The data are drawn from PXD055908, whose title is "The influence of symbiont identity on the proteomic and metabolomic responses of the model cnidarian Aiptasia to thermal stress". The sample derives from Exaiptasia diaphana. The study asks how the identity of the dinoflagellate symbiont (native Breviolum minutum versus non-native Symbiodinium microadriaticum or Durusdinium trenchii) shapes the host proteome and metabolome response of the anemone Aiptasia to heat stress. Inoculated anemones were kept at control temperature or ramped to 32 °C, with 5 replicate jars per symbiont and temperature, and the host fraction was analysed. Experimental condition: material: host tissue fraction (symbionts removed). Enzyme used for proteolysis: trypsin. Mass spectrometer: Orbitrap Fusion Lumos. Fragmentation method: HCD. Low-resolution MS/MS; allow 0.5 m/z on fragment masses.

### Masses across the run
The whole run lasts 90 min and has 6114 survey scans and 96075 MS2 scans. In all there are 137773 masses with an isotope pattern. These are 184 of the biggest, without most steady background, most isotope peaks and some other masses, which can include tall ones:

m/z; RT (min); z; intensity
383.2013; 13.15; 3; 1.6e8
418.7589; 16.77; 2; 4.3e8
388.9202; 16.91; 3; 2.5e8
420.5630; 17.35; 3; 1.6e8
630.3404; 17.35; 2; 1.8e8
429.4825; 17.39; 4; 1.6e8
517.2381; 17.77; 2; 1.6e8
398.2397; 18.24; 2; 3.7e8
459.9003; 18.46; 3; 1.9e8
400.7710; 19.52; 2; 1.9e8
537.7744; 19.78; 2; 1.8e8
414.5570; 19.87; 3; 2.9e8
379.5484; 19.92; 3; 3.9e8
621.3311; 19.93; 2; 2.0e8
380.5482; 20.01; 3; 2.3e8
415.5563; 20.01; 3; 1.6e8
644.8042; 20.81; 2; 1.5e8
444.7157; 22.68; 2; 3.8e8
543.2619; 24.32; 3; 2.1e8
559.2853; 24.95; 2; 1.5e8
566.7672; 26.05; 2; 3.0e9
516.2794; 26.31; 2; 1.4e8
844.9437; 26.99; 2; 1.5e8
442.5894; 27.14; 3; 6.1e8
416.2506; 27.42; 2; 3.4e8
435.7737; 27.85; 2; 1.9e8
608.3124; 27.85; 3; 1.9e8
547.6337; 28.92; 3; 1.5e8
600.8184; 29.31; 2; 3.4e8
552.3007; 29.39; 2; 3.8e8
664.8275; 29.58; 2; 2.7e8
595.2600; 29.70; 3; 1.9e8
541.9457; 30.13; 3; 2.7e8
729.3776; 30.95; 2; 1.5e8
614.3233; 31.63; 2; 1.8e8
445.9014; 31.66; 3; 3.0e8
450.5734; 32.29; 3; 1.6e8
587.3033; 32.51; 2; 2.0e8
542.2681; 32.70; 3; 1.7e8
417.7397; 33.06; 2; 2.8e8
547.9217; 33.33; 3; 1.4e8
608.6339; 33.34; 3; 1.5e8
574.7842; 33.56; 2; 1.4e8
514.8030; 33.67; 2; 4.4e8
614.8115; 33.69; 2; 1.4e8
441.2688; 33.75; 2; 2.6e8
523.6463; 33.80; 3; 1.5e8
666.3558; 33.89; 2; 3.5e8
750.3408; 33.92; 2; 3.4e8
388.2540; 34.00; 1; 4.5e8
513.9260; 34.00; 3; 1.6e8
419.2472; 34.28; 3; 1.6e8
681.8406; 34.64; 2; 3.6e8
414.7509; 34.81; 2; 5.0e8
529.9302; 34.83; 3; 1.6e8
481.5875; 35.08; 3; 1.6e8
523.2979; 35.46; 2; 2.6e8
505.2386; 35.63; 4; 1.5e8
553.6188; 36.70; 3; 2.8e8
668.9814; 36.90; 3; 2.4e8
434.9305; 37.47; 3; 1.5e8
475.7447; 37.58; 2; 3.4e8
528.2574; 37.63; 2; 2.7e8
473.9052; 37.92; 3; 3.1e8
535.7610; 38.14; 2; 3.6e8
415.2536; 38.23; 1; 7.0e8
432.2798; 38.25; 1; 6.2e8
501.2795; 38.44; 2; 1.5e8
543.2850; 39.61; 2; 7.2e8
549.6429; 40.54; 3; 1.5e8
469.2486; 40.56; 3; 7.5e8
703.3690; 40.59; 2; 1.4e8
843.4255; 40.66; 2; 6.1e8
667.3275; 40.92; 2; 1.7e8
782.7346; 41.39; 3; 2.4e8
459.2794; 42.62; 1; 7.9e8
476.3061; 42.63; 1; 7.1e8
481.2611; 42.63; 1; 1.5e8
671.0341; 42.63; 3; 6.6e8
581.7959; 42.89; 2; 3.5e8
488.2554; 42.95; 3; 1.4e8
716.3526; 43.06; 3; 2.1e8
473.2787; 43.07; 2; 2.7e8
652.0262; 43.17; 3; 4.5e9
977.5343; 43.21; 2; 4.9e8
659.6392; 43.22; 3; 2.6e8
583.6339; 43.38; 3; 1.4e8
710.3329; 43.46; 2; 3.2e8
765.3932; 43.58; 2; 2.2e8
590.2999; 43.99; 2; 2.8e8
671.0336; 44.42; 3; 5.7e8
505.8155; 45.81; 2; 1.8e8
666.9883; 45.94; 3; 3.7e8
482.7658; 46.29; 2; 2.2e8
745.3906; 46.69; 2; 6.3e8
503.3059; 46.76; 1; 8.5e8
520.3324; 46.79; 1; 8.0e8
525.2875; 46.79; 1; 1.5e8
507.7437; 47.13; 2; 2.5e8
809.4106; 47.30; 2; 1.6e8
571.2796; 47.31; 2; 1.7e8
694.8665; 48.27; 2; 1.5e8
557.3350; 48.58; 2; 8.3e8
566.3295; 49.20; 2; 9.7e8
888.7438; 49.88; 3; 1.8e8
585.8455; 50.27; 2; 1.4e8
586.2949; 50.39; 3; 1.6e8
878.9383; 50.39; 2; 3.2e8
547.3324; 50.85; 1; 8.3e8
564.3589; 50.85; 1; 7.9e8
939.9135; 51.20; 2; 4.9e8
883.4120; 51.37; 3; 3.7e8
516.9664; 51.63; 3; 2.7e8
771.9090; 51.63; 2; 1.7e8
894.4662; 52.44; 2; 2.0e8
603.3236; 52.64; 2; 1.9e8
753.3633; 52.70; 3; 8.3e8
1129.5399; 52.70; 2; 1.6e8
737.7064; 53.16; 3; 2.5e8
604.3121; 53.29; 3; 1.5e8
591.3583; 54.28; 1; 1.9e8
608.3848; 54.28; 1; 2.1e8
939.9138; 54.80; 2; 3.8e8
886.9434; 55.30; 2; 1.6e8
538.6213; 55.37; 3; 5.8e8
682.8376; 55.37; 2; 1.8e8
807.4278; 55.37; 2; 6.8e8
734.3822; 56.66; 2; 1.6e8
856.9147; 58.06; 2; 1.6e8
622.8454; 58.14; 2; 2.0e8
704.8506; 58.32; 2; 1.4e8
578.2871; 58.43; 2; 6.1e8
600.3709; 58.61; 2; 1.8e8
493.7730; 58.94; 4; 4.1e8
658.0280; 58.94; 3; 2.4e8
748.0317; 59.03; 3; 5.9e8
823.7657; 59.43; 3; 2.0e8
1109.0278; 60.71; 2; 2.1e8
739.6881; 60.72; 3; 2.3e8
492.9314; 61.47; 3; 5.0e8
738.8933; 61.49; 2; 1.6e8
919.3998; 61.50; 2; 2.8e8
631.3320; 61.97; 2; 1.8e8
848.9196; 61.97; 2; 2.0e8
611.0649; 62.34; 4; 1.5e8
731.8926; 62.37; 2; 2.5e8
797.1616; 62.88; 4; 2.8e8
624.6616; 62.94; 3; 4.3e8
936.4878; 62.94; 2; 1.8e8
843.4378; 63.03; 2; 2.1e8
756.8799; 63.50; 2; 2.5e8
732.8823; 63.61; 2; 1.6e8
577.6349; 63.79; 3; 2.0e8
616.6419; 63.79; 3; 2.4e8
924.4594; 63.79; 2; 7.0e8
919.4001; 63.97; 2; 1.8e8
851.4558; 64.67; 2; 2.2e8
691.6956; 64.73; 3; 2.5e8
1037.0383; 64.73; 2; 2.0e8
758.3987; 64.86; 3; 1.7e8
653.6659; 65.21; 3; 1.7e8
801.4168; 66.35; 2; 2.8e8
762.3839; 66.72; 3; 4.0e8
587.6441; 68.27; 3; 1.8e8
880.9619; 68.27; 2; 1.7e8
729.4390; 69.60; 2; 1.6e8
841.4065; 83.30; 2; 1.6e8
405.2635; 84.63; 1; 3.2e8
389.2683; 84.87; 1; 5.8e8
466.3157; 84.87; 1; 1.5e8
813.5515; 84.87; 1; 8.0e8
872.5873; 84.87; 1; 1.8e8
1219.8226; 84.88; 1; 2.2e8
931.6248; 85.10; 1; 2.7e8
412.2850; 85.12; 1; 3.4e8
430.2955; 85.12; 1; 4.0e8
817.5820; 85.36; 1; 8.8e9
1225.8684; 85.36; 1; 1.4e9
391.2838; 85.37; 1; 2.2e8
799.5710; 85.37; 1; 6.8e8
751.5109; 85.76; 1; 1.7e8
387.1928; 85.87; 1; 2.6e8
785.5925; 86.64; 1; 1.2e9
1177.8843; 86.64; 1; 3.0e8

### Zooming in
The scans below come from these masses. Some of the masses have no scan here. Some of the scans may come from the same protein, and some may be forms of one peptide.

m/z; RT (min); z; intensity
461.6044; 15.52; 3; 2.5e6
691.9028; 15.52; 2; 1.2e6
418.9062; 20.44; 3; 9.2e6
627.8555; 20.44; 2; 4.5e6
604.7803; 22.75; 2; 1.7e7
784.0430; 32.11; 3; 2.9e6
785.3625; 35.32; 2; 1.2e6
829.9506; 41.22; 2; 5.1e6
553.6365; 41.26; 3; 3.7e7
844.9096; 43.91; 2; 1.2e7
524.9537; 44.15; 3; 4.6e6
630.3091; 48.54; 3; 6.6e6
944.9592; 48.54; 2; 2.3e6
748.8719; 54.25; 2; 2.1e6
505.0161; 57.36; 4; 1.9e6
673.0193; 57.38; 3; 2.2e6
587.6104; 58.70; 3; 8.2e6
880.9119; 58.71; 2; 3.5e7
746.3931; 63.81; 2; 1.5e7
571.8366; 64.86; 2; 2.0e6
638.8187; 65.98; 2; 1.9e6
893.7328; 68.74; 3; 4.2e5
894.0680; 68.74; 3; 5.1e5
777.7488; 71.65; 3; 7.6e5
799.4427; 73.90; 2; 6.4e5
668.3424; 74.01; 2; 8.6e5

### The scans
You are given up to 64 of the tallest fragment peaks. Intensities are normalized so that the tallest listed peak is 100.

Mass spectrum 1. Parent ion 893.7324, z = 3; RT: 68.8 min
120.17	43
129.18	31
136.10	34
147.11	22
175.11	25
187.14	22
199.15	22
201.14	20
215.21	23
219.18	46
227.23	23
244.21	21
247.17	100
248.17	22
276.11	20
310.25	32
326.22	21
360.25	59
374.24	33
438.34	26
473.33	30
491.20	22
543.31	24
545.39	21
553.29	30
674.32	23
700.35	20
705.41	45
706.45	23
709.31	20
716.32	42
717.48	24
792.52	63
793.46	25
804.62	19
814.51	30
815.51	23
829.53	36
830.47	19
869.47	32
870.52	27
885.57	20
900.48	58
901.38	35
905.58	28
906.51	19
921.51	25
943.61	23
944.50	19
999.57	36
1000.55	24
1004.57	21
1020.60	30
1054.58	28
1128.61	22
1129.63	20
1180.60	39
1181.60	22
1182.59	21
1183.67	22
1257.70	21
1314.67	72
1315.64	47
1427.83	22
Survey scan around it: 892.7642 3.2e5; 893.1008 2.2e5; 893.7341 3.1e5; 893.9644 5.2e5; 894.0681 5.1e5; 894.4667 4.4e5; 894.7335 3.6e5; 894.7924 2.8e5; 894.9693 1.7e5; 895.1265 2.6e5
Potential peptides:
  DESTGALGDNDPIDVC[+57.0215]DISTMVAQR	0.90
Protein: Inorganic pyrophosphatase (A0A913WX55)
Annotated peaks: 175.11 is y1, 374.24 is y3, 473.33 is y4, 543.31 is b6-H2O, 674.32 is b7, 705.41 is y6, 706.45 is y6 isotope, 792.52 is y7, 793.46 is y7 isotope, 905.58 is y8, 906.51 is y8 isotope, 1020.60 is y9, 1180.60 is y10, 1181.60 is y10 isotope

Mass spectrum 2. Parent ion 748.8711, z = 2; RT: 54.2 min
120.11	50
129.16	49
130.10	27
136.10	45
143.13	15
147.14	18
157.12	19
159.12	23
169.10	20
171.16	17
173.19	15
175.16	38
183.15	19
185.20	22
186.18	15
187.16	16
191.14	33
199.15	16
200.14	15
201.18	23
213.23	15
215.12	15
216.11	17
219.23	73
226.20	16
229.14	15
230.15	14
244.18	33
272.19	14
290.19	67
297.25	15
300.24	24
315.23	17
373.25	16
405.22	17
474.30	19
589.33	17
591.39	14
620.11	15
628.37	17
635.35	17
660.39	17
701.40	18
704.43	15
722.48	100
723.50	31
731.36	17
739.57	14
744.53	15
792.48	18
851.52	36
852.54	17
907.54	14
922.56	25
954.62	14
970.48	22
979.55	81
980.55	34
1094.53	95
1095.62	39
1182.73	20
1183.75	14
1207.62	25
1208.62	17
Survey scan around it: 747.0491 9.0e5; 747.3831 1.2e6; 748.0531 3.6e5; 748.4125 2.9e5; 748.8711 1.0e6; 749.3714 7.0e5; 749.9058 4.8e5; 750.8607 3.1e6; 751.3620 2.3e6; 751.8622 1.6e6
Potential peptides:
  AFALDGAEPSSYLR	0.99
Protein: Uncharacterized protein (A0A913Y8E7)
Annotated peaks: 120.11 is immonium F, 136.10 is immonium Y, 157.12 is y1-H2O, 175.16 is y1, 191.14 is a2, 201.18 is b2-H2O, 219.23 is b2, 272.19 is b3-H2O, 290.19 is b3, 628.37 is b7-H2O, 704.43 is y6-H2O or y13-H2O++, 722.48 is y6, 723.50 is y6 isotope, 851.52 is y7, 852.54 is y7 isotope, 922.56 is y8, 979.55 is y9, 980.55 is y9 isotope, 1094.53 is y10, 1095.62 is y10 isotope, 1207.62 is y11, 1208.62 is y11 isotope

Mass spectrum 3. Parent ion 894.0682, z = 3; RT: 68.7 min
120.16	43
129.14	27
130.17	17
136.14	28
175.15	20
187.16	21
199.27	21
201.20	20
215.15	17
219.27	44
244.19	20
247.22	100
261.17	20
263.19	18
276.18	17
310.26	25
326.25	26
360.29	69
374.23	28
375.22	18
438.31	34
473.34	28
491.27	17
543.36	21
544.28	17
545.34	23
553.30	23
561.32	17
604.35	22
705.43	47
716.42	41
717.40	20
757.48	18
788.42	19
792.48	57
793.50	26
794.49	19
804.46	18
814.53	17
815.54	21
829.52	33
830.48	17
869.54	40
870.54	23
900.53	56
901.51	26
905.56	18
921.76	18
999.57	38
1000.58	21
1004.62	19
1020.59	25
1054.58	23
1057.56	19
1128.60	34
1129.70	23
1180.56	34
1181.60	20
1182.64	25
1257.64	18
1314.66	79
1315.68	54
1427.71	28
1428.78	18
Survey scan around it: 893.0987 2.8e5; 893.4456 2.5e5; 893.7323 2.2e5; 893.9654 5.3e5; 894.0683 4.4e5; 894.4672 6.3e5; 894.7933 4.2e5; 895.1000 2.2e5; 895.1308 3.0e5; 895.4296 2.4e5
Potential peptides:
  DESTGALGDNDPIDVC[+57.0215]DISTMVAQR picked at isotope +1	0.90
Protein: Inorganic pyrophosphatase (A0A913WX55)
Annotated peaks: 175.15 is y1, 374.23 is y3, 473.34 is y4, 561.32 is b6, 604.35 is y5, 705.43 is y6, 792.48 is y7, 793.50 is y7 isotope, 905.56 is y8, 1020.59 is y9, 1180.56 is y10, 1181.60 is y10 isotope

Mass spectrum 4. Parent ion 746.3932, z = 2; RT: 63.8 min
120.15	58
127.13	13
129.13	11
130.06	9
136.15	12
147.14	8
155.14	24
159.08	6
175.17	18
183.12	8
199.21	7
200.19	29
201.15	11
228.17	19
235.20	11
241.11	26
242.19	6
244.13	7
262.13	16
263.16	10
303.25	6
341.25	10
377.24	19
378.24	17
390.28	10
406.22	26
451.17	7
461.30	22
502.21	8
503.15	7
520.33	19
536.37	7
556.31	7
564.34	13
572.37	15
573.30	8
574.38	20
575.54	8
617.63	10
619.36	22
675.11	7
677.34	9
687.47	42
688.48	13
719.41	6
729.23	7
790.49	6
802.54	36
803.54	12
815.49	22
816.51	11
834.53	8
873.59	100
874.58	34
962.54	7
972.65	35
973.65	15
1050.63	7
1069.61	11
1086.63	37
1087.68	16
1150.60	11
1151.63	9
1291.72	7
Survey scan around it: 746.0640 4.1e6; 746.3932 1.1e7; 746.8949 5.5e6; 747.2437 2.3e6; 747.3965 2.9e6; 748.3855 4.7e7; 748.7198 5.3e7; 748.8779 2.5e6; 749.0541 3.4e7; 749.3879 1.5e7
Potential peptides:
  [+42.0106]-TDFNVADLIASKR	0.99
Protein: Thymidine phosphorylase (A0A913XHI1)
Annotated peaks: 120.15 is immonium F, 175.17 is y1, 241.11 is b2-H2O, 303.25 is y2, 390.28 is y3, 406.22 is b3, 461.30 is y4, 502.21 is b4-H2O, 520.33 is b4, 556.31 is y5-H2O, 574.38 is y5, 575.54 is y5 isotope, 617.63 is y11++, 619.36 is b5, 675.11 is y12++, 687.47 is y6, 688.48 is y6 isotope, 802.54 is y7, 803.54 is y7 isotope, 873.59 is y8, 874.58 is y8 isotope, 972.65 is y9, 973.65 is y9 isotope, 1069.61 is y10-NH3, 1086.63 is y10, 1087.68 is y10 isotope

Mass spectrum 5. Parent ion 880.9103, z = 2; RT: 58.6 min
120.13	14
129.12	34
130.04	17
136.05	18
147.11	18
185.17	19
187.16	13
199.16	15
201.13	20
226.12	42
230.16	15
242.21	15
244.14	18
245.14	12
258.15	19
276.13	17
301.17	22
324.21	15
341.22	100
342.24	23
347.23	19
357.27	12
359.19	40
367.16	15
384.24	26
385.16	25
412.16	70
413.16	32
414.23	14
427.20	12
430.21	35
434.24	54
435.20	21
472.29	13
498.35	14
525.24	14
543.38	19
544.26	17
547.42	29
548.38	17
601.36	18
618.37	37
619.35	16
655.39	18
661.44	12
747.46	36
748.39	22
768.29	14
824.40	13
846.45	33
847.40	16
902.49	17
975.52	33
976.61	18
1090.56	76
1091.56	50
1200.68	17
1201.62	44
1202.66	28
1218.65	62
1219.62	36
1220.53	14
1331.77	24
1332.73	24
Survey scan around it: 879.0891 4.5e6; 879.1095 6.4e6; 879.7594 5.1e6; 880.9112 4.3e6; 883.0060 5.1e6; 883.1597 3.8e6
Potential peptides:
  ENDALQDEVEALSAEK	0.99
Protein: Uncharacterized protein (A0A913XQA7)
Annotated peaks: 129.12 is y1-H2O, 147.11 is y1, 226.12 is b2-H2O, 244.14 is b2, 258.15 is y2-H2O, 276.13 is y2, 341.22 is b3-H2O, 347.23 is y3, 359.19 is b3, 412.16 is b4-H2O, 430.21 is b4, 434.24 is y4, 435.20 is y4 isotope, 525.24 is b5-H2O, 543.38 is b5, 547.42 is y5, 601.36 is y6-NH3, 618.37 is y6, 619.35 is y6 isotope, 747.46 is y7, 748.39 is y7 isotope, 768.29 is b7-H2O, 846.45 is y8, 847.40 is y8 isotope, 975.52 is y9, 976.61 is y9 isotope, 1090.56 is y10, 1091.56 is y10 isotope, 1201.62 is y11-NH3, 1202.66 is y11-NH3 isotope, 1218.65 is y11, 1219.62 is y11 isotope, 1331.77 is y12, 1332.73 is y12 isotope

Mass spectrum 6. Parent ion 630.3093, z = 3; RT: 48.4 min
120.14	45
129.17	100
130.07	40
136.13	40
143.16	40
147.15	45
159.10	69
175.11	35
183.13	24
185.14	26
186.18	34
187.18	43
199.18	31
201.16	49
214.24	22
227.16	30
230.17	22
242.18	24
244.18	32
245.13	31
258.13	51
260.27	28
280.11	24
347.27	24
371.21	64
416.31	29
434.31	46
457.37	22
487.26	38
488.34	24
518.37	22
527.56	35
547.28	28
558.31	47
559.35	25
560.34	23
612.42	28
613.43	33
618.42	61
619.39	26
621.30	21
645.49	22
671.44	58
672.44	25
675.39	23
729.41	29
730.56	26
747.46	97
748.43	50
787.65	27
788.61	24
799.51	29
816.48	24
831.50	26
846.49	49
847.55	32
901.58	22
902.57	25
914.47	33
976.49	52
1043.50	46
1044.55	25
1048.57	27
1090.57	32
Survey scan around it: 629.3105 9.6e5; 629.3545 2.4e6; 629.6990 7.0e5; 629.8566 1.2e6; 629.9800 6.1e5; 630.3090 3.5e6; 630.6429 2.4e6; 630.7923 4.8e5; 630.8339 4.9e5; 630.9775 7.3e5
Against scan 5, this peptide measures about 128.10 Da heavier. Recurring here: scan 5's y1, y3, y4, y5, y6, y7, y8 and y10. Moved by the same mass: that scan's b3 to 487.26 (b4 here), b4 to 558.31 (b5 here), b5 to 671.44 (b6 here).
Potential peptides:
  KENDALQDEVEALSAEK	0.99
Protein: Uncharacterized protein (A0A913XQA7)
Annotated peaks: 129.17 is y1-H2O, 147.15 is y1, 230.17 is a2, 244.18 is b4++, 258.13 is b2, 347.27 is y3, 416.31 is y4-H2O, 434.31 is y4, 487.26 is b4, 547.28 is y5, 558.31 is b5, 618.42 is y6, 619.39 is y6 isotope, 671.44 is b6, 672.44 is b6 isotope, 729.41 is y7-H2O, 747.46 is y7, 748.43 is y7 isotope, 799.51 is b7, 816.48 is y15++, 846.49 is y8, 847.55 is y8 isotope, 914.47 is b8, 1043.50 is b9, 1044.55 is b9 isotope, 1090.57 is y10

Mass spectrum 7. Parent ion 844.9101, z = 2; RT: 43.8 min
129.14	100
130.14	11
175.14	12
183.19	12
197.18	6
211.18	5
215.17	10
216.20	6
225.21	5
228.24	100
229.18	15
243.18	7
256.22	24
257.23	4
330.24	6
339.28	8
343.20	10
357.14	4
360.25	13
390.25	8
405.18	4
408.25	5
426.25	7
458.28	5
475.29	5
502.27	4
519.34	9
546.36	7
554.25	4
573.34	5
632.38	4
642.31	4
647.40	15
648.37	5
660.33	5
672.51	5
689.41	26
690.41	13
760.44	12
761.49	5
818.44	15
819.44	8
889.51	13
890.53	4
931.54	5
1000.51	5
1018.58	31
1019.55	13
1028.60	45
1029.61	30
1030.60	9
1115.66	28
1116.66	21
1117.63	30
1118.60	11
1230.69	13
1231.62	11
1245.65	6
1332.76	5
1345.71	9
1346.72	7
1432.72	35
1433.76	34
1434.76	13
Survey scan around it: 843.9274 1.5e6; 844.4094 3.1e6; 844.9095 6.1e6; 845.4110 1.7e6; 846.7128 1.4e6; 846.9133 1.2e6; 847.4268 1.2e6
Potential peptides:
  ELNSQVEELTADANR	0.99
Protein: non-specific serine/threonine protein kinase (A0A913YF68)
Annotated peaks: 175.14 is y1, 215.17 is a2, 225.21 is b2-H2O, 243.18 is b2, 339.28 is b3-H2O, 343.20 is y3-NH3, 357.14 is b3, 360.25 is y3, 426.25 is b4-H2O, 458.28 is y4-NH3, 475.29 is y4, 546.36 is y5, 554.25 is b5-H2O, 647.40 is y6, 648.37 is y6 isotope, 760.44 is y7, 761.49 is y7 isotope, 889.51 is y8, 890.53 is y8 isotope, 1000.51 is y9-H2O, 1018.58 is y9, 1019.55 is y9 isotope, 1115.66 is a10, 1117.63 is y10, 1118.60 is y10 isotope, 1245.65 is y11, 1332.76 is y12

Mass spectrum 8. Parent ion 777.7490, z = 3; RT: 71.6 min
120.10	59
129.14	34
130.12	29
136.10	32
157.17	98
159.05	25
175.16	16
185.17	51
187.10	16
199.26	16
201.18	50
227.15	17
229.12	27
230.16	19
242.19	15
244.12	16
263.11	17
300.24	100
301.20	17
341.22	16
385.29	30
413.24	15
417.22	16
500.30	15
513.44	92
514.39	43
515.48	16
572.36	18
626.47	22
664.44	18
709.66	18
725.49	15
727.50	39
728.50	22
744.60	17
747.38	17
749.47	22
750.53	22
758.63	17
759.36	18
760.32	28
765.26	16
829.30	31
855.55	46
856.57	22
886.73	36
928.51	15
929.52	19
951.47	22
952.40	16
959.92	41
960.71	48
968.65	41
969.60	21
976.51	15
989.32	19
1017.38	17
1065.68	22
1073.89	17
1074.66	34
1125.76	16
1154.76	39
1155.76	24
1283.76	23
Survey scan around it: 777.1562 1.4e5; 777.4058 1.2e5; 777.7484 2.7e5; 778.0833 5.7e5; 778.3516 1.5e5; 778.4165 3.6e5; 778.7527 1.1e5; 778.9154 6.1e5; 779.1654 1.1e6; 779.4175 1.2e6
Potential peptides:
  AIDIFDSNTAEWLQTIPLRK	0.99
Protein: non-specific serine/threonine protein kinase (A0A913YF68)
Annotated peaks: 120.10 is immonium F, 129.14 is y1-H2O, 157.17 is a2, 159.05 is immonium W, 185.17 is b2, 300.24 is b3, 385.29 is a4, 413.24 is b4, 513.44 is y4, 514.39 is y4 isotope, 626.47 is y5, 727.50 is y6, 829.30 is y14++, 855.55 is y7, 856.57 is y7 isotope, 886.73 is y15++, 959.92 is y16++, 968.65 is y8, 969.60 is y8 isotope, 1154.76 is y9, 1155.76 is y9 isotope, 1283.76 is y10

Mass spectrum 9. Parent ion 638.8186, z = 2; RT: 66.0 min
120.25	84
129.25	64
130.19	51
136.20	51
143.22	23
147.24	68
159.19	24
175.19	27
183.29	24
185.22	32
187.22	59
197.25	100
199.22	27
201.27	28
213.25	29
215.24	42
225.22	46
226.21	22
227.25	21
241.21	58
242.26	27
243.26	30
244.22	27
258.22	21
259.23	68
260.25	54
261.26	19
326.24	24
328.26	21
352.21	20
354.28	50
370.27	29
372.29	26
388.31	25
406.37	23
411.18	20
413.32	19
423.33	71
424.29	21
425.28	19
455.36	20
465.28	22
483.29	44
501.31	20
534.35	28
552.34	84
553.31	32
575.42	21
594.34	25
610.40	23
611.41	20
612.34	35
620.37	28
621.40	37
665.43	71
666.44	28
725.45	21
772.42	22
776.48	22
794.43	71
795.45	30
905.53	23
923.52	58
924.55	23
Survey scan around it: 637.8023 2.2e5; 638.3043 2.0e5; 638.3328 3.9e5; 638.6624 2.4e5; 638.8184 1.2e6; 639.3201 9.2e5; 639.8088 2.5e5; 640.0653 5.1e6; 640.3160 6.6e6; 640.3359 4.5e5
Potential peptides:
  [-17.0265]-QLEEEIEYLK	0.99
Protein: non-specific serine/threonine protein kinase (A0A913YF68)
Annotated peaks: 129.25 is y1-H2O, 136.20 is immonium Y, 147.24 is y1, 197.25 is a2, 225.22 is b2, 243.26 is y2-NH3, 326.24 is a3, 354.28 is b3, 423.33 is y3, 424.29 is y3 isotope, 455.36 is a4, 465.28 is b4-H2O, 483.29 is b4, 534.35 is y4-H2O, 552.34 is y4, 553.31 is y4 isotope, 594.34 is b5-H2O, 612.34 is b5, 665.43 is y5, 666.44 is y5 isotope, 725.45 is b6, 776.48 is y6-H2O, 794.43 is y6, 795.45 is y6 isotope, 905.53 is y7-H2O, 923.52 is y7, 924.55 is y7 isotope

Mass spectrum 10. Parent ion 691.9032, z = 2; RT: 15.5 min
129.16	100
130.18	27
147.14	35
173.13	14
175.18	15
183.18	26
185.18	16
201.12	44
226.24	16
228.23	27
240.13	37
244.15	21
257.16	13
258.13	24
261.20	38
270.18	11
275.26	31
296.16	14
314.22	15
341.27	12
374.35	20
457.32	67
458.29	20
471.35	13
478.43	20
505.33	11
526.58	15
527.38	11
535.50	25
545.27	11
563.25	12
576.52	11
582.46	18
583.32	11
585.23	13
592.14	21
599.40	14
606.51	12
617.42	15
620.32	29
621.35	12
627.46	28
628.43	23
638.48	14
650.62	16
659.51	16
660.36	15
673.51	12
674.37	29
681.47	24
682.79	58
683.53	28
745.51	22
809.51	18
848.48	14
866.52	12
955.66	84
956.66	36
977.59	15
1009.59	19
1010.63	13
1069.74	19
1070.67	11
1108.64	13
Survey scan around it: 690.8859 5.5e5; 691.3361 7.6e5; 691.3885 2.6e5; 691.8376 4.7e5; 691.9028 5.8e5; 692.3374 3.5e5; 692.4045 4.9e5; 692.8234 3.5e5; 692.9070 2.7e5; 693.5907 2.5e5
Potential peptides:
  EALNPIKQDVKK	0.99
Protein: Inorganic pyrophosphatase (A0A913WX55)
Annotated peaks: 129.16 is y1-H2O, 147.14 is y1, 173.13 is a2, 183.18 is b2-H2O, 201.12 is b2, 257.16 is y2-H2O, 275.26 is y2, 296.16 is b3-H2O, 314.22 is b3, 374.35 is y3, 471.35 is y4-H2O, 478.43 is y8++, 535.50 is y9++, 592.14 is y10++, 599.40 is y5-H2O, 617.42 is y5, 620.32 is b6-H2O, 627.46 is y11++, 638.48 is b6, 682.79 is prec-H2O++, 745.51 is y6, 866.52 is a8, 955.66 is y8, 956.66 is y8 isotope, 1009.59 is b9, 1010.63 is b9 isotope, 1069.74 is y9, 1070.67 is y9 isotope, 1108.64 is b10

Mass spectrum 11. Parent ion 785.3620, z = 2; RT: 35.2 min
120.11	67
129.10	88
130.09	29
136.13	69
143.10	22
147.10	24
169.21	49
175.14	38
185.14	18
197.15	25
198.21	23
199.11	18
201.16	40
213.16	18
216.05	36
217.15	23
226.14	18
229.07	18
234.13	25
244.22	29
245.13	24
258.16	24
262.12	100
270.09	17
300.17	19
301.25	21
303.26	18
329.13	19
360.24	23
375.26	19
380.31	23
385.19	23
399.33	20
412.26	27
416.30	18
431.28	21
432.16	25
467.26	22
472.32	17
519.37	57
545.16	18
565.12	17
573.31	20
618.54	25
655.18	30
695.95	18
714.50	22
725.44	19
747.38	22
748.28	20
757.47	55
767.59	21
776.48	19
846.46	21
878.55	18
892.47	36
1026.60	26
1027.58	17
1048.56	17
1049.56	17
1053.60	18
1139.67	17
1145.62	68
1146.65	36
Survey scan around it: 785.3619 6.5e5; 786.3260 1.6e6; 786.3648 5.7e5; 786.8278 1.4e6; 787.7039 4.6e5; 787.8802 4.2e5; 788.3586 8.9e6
Potential peptides:
  FNYPSDVEVSNNGK	0.99
Protein: non-specific serine/threonine protein kinase (A0A913YF68)
Annotated peaks: 129.10 is y1-H2O, 136.13 is immonium Y, 147.10 is y1, 234.13 is a2, 244.22 is b2-H2O, 262.12 is b2, 300.17 is y3-H2O, 301.25 is y3-NH3, 432.16 is y4, 519.37 is y5, 573.31 is y11++, 618.54 is y6, 655.18 is y12++, 747.38 is y7, 776.48 is prec-H2O++, 846.46 is y8, 1048.56 is y10, 1145.62 is y11, 1146.65 is y11 isotope

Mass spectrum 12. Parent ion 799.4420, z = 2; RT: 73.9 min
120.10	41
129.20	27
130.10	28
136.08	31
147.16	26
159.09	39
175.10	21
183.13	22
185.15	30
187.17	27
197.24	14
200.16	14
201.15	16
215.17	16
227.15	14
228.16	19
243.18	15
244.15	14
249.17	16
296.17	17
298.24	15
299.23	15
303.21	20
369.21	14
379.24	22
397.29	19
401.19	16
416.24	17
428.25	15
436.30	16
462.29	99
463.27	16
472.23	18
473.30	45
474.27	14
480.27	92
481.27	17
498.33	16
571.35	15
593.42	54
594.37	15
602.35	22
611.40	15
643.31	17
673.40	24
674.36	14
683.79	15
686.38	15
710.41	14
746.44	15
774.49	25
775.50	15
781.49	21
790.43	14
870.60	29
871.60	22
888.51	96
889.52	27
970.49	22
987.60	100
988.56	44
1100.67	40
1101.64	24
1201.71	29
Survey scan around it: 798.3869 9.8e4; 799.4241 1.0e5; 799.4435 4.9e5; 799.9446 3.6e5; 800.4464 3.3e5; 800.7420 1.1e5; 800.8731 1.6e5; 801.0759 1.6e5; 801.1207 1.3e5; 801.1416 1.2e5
Potential peptides:
  [-17.0265]-QLATTLVNTAEGLGVK	0.99
Protein: Thymidine phosphorylase (A0A913XHI1)
Annotated peaks: 129.20 is y1-H2O, 130.10 is y1-NH3, 147.16 is y1, 197.24 is a2, 228.16 is y2-H2O, 296.17 is b3, 303.21 is y3, 369.21 is a4, 379.24 is b4-H2O, 397.29 is b4, 416.24 is y4, 473.30 is y5, 474.27 is y5 isotope, 480.27 is b5-H2O, 498.33 is b5, 593.42 is b6-H2O, 602.35 is y6, 611.40 is b6, 673.40 is y7, 710.41 is b7, 774.49 is y8, 775.50 is y8 isotope, 790.43 is prec-H2O++, 888.51 is y9, 889.52 is y9 isotope, 987.60 is y10, 988.56 is y10 isotope, 1100.67 is y11, 1101.64 is y11 isotope, 1201.71 is y12

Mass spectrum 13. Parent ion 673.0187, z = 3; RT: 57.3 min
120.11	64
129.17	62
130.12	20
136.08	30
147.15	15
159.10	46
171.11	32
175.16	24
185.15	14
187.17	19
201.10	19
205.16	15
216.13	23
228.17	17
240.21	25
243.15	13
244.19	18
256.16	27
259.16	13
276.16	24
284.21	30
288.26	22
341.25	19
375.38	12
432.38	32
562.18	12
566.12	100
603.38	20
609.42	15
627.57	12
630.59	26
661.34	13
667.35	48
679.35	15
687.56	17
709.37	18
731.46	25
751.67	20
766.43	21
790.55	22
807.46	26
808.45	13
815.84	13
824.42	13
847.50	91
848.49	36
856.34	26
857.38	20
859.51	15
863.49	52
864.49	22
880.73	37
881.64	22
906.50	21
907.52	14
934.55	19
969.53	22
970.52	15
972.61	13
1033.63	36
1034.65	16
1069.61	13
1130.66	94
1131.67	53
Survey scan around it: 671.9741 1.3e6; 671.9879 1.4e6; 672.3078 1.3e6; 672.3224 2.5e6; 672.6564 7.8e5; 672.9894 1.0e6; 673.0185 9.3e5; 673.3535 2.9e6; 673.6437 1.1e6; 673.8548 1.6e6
Potential peptides:
  EKEEELESALQKLDSLR	0.99
Protein: non-specific serine/threonine protein kinase (A0A913YF68)
Annotated peaks: 175.16 is y1, 240.21 is b2-H2O, 288.26 is y2, 375.38 is y3, 566.12 is y10++, 603.38 is y5, 630.59 is y11++, 667.35 is prec-H2O+++, 731.46 is y6, 751.67 is y13++, 815.84 is y14++, 859.51 is y7, 880.73 is y15++, 972.61 is y8, 1130.66 is y10, 1131.67 is y10 isotope

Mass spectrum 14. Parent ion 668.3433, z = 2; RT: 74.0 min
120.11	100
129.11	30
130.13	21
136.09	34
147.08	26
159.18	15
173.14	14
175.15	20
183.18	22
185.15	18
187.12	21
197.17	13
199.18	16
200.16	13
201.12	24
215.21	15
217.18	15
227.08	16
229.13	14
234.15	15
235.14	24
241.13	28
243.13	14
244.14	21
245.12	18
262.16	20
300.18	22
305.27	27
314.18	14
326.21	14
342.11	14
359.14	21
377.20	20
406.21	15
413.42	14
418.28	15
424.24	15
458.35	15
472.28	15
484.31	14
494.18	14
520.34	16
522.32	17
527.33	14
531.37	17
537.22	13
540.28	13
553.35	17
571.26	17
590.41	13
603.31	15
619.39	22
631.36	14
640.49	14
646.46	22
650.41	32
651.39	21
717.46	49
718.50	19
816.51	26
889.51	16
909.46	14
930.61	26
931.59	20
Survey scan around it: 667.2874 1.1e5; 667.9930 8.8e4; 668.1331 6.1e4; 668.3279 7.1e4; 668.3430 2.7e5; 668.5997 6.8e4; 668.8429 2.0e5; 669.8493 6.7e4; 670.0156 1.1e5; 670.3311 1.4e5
Relative to scan 4, the neutral mass is about 156.10 Da lighter. Recurring here: that scan's b3, b4 and b5. Shifted by that mass: scan 4's y2 to 147.08 (y1 here), y3 to 234.15 (y2 here), y4 to 305.27 (y3 here), y5 to 418.28 (y4 here), y6 to 531.37 (y5 here).
Potential peptides:
  [+42.0106]-TDFNVADLIASK	0.98
Protein: Thymidine phosphorylase (A0A913XHI1)
Annotated peaks: 120.11 is immonium F, 147.08 is y1, 217.18 is y2-NH3, 234.15 is y2, 241.13 is b2-H2O, 305.27 is y3, 406.21 is b3, 418.28 is y4, 520.34 is b4, 531.37 is y5, 619.39 is b5, 646.46 is y6, 717.46 is y7, 718.50 is y7 isotope, 816.51 is y8, 930.61 is y9, 931.59 is y9 isotope

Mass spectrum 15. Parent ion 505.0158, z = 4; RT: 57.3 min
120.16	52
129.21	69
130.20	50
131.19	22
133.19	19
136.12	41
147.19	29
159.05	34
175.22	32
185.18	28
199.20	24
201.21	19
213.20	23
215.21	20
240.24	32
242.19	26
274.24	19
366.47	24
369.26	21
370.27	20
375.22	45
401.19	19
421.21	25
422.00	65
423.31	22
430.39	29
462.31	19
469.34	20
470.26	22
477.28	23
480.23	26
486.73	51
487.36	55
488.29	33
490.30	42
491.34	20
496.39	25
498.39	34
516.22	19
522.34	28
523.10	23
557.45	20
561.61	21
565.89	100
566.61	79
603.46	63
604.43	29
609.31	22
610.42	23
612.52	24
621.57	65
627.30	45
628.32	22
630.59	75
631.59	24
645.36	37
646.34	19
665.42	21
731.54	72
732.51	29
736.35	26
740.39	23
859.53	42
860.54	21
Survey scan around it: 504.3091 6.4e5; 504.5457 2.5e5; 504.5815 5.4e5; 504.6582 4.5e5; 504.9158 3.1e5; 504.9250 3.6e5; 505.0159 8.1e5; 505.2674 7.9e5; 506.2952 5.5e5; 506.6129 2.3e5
The same neutral mass as scan 13, at another charge and at about the same time. Recurring here: scan 13's y1, y3, y5, y6, y7, y10++ and y11++.
Potential peptides:
  EKEEELESALQKLDSLR	0.99
Protein: non-specific serine/threonine protein kinase (A0A913YF68)
Annotated peaks: 175.22 is y1, 240.24 is b2-H2O, 366.47 is y6++, 369.26 is b3-H2O, 375.22 is y3, 430.39 is y7++, 486.73 is y8++, 490.30 is y4, 516.22 is b4, 522.34 is y9++, 565.89 is y10++, 603.46 is y5, 604.43 is y5 isotope, 627.30 is b5-H2O, 630.59 is y11++, 645.36 is b5, 646.34 is b5 isotope, 731.54 is y6, 732.51 is y6 isotope, 740.39 is b6-H2O, 859.53 is y7, 860.54 is y7 isotope

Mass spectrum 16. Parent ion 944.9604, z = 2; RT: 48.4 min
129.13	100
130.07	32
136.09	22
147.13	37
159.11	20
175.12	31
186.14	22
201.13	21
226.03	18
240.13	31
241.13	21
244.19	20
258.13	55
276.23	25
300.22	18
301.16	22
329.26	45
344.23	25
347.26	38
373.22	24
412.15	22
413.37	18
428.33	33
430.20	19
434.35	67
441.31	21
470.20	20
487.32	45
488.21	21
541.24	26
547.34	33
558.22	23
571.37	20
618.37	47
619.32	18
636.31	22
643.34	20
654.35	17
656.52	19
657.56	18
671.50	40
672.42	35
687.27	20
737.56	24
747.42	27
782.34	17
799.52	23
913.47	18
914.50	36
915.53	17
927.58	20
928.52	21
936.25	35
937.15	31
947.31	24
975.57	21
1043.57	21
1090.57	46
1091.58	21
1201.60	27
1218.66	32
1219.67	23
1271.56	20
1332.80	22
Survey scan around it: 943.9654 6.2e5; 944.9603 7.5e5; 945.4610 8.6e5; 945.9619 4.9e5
Same neutral mass as scan 6, at another charge and at about the same time. The peaks in common include that scan's b9, y1, y3, y4, y5, y6, y7 and y10.
Potential peptides:
  KENDALQDEVEALSAEK	0.99
Protein: Uncharacterized protein (A0A913XQA7)
Annotated peaks: 129.13 is y1-H2O, 147.13 is y1, 240.13 is b2-H2O, 258.13 is b2, 276.23 is y2, 329.26 is y3-H2O, 344.23 is a3, 347.26 is y3, 434.35 is y4, 470.20 is b4-NH3, 487.32 is b4, 541.24 is b5-NH3, 547.34 is y5, 558.22 is b5, 618.37 is y6, 619.32 is y6 isotope, 636.31 is b11++, 643.34 is a6, 654.35 is b6-NH3, 671.50 is b6, 747.42 is y7, 782.34 is b7-NH3, 799.52 is b7, 914.50 is b8, 915.53 is b8 isotope, 936.25 is prec-H2O++, 975.57 is y9, 1043.57 is b9, 1090.57 is y10, 1091.58 is y10 isotope, 1201.60 is y11-NH3, 1218.66 is y11, 1219.67 is y11 isotope, 1271.56 is b11

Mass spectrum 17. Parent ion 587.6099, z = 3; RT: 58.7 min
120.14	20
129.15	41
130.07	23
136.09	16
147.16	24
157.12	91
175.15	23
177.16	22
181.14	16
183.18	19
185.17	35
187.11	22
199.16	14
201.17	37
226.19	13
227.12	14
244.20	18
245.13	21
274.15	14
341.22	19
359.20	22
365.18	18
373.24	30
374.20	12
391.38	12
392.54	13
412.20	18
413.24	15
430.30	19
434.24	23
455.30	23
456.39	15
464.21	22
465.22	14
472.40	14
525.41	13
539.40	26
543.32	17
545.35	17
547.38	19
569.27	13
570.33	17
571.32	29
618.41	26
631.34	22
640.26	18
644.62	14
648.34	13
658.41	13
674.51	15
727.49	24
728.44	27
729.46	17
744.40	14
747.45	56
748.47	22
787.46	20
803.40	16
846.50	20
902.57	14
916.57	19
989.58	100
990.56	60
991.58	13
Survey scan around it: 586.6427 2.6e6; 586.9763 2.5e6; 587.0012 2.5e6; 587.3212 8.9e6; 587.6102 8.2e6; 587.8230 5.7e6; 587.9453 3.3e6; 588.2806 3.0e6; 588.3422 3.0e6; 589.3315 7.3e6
Same neutral mass as scan 5, in a different charge state and at about the same time. Shared peaks include that scan's b4, b5, y1, y4, y5, y6, y7 and y8.
Potential peptides:
  ENDALQDEVEALSAEK	0.99
Protein: Uncharacterized protein (A0A913XQA7)
Annotated peaks: 129.15 is y1-H2O, 147.16 is y1, 227.12 is b2-NH3, 244.20 is b2, 359.20 is b3, 412.20 is b4-H2O, 430.30 is b4, 434.24 is y4, 543.32 is b5, 547.38 is y5, 618.41 is y6, 747.45 is y7, 748.47 is y7 isotope, 846.50 is y8

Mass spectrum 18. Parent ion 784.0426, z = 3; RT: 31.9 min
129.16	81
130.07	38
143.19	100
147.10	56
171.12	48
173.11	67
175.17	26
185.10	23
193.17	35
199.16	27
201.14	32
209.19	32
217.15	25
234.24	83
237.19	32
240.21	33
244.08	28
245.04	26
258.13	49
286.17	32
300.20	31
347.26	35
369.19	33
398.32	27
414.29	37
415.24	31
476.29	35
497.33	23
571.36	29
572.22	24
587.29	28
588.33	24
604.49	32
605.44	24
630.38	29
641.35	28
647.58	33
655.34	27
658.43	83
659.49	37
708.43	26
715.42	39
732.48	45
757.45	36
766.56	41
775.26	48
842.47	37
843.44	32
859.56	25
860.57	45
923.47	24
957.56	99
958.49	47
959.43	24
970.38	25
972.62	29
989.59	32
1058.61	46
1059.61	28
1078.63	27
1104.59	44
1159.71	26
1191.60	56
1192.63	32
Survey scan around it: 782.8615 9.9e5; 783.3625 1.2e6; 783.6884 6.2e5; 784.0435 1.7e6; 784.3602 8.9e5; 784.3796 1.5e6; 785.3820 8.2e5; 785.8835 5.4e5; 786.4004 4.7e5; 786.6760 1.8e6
Potential peptides:
  SLGRPFPSDTTSDEQQQEISK	0.99
Protein: non-specific serine/threonine protein kinase (A0A913YF68)
Annotated peaks: 129.16 is y1-H2O, 147.10 is y1, 173.11 is a2, 201.14 is b2, 217.15 is y2-NH3, 234.24 is y2, 240.21 is b3-H2O, 258.13 is b3, 347.26 is y3, 414.29 is b4, 476.29 is y4, 571.36 is b11-H2O++, 587.29 is y10-H2O++ or y5-NH3, 604.49 is y5, 630.38 is a6, 641.35 is b6-NH3, 658.43 is b6, 659.49 is b6 isotope, 732.48 is y6, 842.47 is b8, 860.57 is y7, 957.56 is b9, 958.49 is b9 isotope, 989.59 is y8, 1058.61 is b10, 1059.61 is b10 isotope, 1104.59 is y9, 1159.71 is b11, 1191.60 is y10, 1192.63 is y10 isotope

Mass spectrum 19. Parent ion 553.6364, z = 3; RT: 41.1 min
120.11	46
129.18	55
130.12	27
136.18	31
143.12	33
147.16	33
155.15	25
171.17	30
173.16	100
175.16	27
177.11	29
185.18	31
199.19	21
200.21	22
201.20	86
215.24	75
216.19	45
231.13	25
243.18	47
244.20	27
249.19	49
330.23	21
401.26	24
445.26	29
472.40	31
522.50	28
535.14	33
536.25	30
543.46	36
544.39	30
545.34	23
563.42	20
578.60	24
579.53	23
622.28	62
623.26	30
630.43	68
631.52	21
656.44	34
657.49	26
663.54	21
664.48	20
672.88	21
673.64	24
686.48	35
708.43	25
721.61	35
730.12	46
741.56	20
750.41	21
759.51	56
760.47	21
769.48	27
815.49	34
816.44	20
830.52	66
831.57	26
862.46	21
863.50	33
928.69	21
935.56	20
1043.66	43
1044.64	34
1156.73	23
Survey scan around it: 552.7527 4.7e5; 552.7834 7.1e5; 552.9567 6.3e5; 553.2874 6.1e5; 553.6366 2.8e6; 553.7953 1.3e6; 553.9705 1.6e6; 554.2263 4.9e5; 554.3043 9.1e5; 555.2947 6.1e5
Potential peptides:
  AENTSLDIELQGLKK	0.99
Protein: Uncharacterized protein (A0A913XQA7)
Annotated peaks: 129.18 is y1-H2O, 147.16 is y1, 173.16 is a2, 201.20 is b2, 445.26 is y4, 522.50 is y9++, 622.28 is y11++, 672.88 is y12++, 686.48 is y6, 730.12 is y13++, 815.49 is y7, 816.44 is y7 isotope, 928.69 is y8, 1043.66 is y9, 1044.64 is y9 isotope, 1156.73 is y10

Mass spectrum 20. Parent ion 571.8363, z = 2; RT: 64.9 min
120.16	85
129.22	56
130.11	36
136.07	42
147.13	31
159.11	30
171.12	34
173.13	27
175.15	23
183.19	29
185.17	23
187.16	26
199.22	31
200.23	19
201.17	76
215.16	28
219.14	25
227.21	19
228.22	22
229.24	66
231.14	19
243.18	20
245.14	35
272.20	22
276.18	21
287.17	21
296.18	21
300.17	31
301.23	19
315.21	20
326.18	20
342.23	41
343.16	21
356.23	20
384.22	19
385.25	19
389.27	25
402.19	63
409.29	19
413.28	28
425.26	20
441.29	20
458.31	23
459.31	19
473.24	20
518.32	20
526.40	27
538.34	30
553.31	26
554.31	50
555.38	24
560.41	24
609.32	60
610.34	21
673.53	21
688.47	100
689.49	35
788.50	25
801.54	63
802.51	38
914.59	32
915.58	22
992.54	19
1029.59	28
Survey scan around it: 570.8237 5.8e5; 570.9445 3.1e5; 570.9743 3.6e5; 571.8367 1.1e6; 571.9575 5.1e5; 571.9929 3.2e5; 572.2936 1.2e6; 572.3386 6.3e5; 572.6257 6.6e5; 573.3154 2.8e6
Potential peptides:
  LDILGLEIEK	0.99
Protein: Uncharacterized protein (A0A913Y8E7)
Annotated peaks: 129.22 is y1-H2O, 147.13 is y1, 201.17 is a2, 229.24 is b2, 276.18 is y2, 342.23 is b3, 389.27 is y3, 518.32 is y4, 688.47 is y6, 689.49 is y6 isotope, 801.54 is y7, 802.51 is y7 isotope, 914.59 is y8, 915.58 is y8 isotope, 1029.59 is y9

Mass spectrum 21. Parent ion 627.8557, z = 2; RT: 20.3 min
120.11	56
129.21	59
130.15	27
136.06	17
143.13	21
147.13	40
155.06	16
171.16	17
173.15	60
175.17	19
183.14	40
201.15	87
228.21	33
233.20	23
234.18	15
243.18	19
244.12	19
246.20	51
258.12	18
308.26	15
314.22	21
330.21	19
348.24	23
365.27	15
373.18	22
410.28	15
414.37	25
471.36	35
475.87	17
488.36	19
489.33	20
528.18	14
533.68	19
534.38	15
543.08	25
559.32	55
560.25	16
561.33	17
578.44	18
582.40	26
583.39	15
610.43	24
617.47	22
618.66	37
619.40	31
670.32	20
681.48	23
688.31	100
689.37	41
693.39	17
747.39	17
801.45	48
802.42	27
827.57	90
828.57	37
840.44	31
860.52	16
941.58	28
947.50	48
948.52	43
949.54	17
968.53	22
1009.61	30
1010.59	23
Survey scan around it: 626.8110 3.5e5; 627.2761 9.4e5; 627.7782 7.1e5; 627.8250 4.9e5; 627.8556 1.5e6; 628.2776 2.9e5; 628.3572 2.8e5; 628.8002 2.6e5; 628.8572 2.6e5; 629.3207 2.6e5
Relative to scan 10, this peptide measures about 128.10 Da lighter. The peaks in common include scan 10's b2, b3, b9 and y1. Moved by the same mass, divided by the ion's charge: scan 10's y3 to 246.20 (y2 here), y5 to 489.33 (y4 here), y6 to 617.47 (y5 here), y8 to 827.57 (y7 here), y8++ to 414.37 (y7++ here).
Potential peptides:
  EALNPIKQDVK	0.99
Protein: Inorganic pyrophosphatase (A0A913WX55)
Annotated peaks: 129.21 is y1-H2O, 147.13 is y1, 173.15 is a2, 183.14 is b2-H2O, 201.15 is b2, 228.21 is y2-H2O, 246.20 is y2, 314.22 is b3, 410.28 is b4-H2O, 414.37 is y7++, 471.36 is y8++, 489.33 is y4, 610.43 is a6, 617.47 is y5, 618.66 is prec-H2O++, 827.57 is y7, 828.57 is y7 isotope, 941.58 is y8, 1009.61 is b9, 1010.59 is b9 isotope

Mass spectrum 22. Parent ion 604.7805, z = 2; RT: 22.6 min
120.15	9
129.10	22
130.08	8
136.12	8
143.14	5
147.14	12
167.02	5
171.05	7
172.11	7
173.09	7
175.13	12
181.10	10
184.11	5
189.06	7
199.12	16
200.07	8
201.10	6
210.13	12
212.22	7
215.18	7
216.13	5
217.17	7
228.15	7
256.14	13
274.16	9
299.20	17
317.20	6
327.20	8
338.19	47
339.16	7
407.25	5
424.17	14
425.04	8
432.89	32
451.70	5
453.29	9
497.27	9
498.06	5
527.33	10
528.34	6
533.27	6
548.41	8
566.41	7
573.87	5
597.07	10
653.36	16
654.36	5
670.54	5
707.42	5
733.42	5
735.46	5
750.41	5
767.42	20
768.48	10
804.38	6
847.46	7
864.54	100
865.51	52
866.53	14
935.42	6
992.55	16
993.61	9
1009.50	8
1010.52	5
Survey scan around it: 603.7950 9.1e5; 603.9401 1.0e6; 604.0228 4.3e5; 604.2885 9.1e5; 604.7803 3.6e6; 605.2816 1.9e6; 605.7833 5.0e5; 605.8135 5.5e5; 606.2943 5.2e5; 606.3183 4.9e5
Potential peptides:
  ESGAPNSLDYR	0.99
Protein: Inorganic pyrophosphatase (A0A913WX55)
Annotated peaks: 136.12 is immonium Y, 175.13 is y1, 189.06 is a2, 199.12 is b2-H2O, 217.17 is b2, 256.14 is b3-H2O, 274.16 is b3, 317.20 is a4, 327.20 is b4-H2O, 338.19 is y2, 432.89 is y7++, 453.29 is y3, 548.41 is y4-H2O, 566.41 is y4, 653.36 is y5, 654.36 is y5 isotope, 750.41 is y6-NH3, 767.42 is y6, 768.48 is y6 isotope, 847.46 is y7-NH3, 864.54 is y7, 865.51 is y7 isotope, 935.42 is y8, 992.55 is y9, 993.61 is y9 isotope

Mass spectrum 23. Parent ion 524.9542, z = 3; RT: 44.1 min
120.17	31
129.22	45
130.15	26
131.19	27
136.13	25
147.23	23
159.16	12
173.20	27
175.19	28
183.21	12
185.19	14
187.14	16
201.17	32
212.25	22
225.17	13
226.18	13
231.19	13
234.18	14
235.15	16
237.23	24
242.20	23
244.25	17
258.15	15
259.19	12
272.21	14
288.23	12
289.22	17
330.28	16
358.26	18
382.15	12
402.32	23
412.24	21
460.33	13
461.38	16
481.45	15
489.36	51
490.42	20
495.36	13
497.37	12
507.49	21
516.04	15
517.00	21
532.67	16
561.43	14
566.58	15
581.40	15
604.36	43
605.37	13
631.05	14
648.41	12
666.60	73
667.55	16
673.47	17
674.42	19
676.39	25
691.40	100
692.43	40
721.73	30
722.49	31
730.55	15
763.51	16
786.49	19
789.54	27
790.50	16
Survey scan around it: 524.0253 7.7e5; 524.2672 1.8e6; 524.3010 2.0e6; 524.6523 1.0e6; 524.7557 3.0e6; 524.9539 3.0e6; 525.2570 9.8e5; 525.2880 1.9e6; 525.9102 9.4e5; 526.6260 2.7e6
Potential peptides:
  LQAEVDKLSEALEK	0.99
Protein: non-specific serine/threonine protein kinase (A0A913YF68)
Annotated peaks: 129.22 is y1-H2O, 147.23 is y1, 225.17 is b2-NH3, 242.20 is b2, 460.33 is y4, 517.00 is y9++, 566.58 is y10++, 631.05 is y11++, 666.60 is y12++, 676.39 is y6, 730.55 is y13++, 789.54 is y7, 790.50 is y7 isotope

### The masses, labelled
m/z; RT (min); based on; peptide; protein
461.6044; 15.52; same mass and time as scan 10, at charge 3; EALNPIKQDVKK; Inorganic pyrophosphatase (A0A913WX55)
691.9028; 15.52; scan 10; EALNPIKQDVKK; Inorganic pyrophosphatase (A0A913WX55)
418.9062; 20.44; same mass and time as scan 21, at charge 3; EALNPIKQDVK; Inorganic pyrophosphatase (A0A913WX55)
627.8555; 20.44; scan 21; EALNPIKQDVK; Inorganic pyrophosphatase (A0A913WX55)
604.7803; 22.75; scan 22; ESGAPNSLDYR; Inorganic pyrophosphatase (A0A913WX55)
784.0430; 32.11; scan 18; SLGRPFPSDTTSDEQQQEISK; non-specific serine/threonine protein kinase (A0A913YF68)
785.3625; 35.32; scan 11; FNYPSDVEVSNNGK; non-specific serine/threonine protein kinase (A0A913YF68)
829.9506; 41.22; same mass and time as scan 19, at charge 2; AENTSLDIELQGLKK; Uncharacterized protein (A0A913XQA7)
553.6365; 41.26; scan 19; AENTSLDIELQGLKK; Uncharacterized protein (A0A913XQA7)
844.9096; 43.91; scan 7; ELNSQVEELTADANR; non-specific serine/threonine protein kinase (A0A913YF68)
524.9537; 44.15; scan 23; LQAEVDKLSEALEK; non-specific serine/threonine protein kinase (A0A913YF68)
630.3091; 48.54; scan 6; KENDALQDEVEALSAEK; Uncharacterized protein (A0A913XQA7)
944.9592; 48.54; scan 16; KENDALQDEVEALSAEK; Uncharacterized protein (A0A913XQA7)
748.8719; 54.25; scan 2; AFALDGAEPSSYLR; Uncharacterized protein (A0A913Y8E7)
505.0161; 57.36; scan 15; EKEEELESALQKLDSLR; non-specific serine/threonine protein kinase (A0A913YF68)
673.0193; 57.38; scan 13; EKEEELESALQKLDSLR; non-specific serine/threonine protein kinase (A0A913YF68)
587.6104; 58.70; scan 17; ENDALQDEVEALSAEK; Uncharacterized protein (A0A913XQA7)
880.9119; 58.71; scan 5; ENDALQDEVEALSAEK; Uncharacterized protein (A0A913XQA7)
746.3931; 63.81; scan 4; [+42.0106]-TDFNVADLIASKR; Thymidine phosphorylase (A0A913XHI1)
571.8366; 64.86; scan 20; LDILGLEIEK; Uncharacterized protein (A0A913Y8E7)
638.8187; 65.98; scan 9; [-17.0265]-QLEEEIEYLK; non-specific serine/threonine protein kinase (A0A913YF68)
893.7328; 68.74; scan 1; DESTGALGDNDPIDVC[+57.0215]DISTMVAQR; Inorganic pyrophosphatase (A0A913WX55)
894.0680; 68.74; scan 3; DESTGALGDNDPIDVC[+57.0215]DISTMVAQR picked at isotope +1; Inorganic pyrophosphatase (A0A913WX55)
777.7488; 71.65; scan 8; AIDIFDSNTAEWLQTIPLRK; non-specific serine/threonine protein kinase (A0A913YF68)
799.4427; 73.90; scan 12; [-17.0265]-QLATTLVNTAEGLGVK; Thymidine phosphorylase (A0A913XHI1)
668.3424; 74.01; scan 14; [+42.0106]-TDFNVADLIASK; Thymidine phosphorylase (A0A913XHI1)

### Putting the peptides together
- Scans 1, 3, 10, 21 and 22: 4 peptides of Inorganic pyrophosphatase (A0A913WX55). These scans cover residues 50-60, 108-119 and 152-176 of its 333 residues.
- Scans 2 and 20: 2 peptides of Uncharacterized protein (A0A913Y8E7). These scans cover residues 148-157 and 180-193 of its 249 residues.
- Scans 4, 12 and 14: 3 peptides of Thymidine phosphorylase (A0A913XHI1). These scans cover residues 2-14 and 220-235 of its 461 residues.
- Scans 5, 6, 16, 17 and 19: 3 peptides of Uncharacterized protein (A0A913XQA7). These scans cover residues 2532-2546 and 2560-2576 of its 2799 residues.
- Scans 7, 8, 9, 11, 13, 15, 18 and 23: 7 peptides of non-specific serine/threonine protein kinase (A0A913YF68). These scans cover residues 302-315, 613-629, 783-797, 811-820, 825-845, 936-949 and 1721-1740 of its 1851 residues.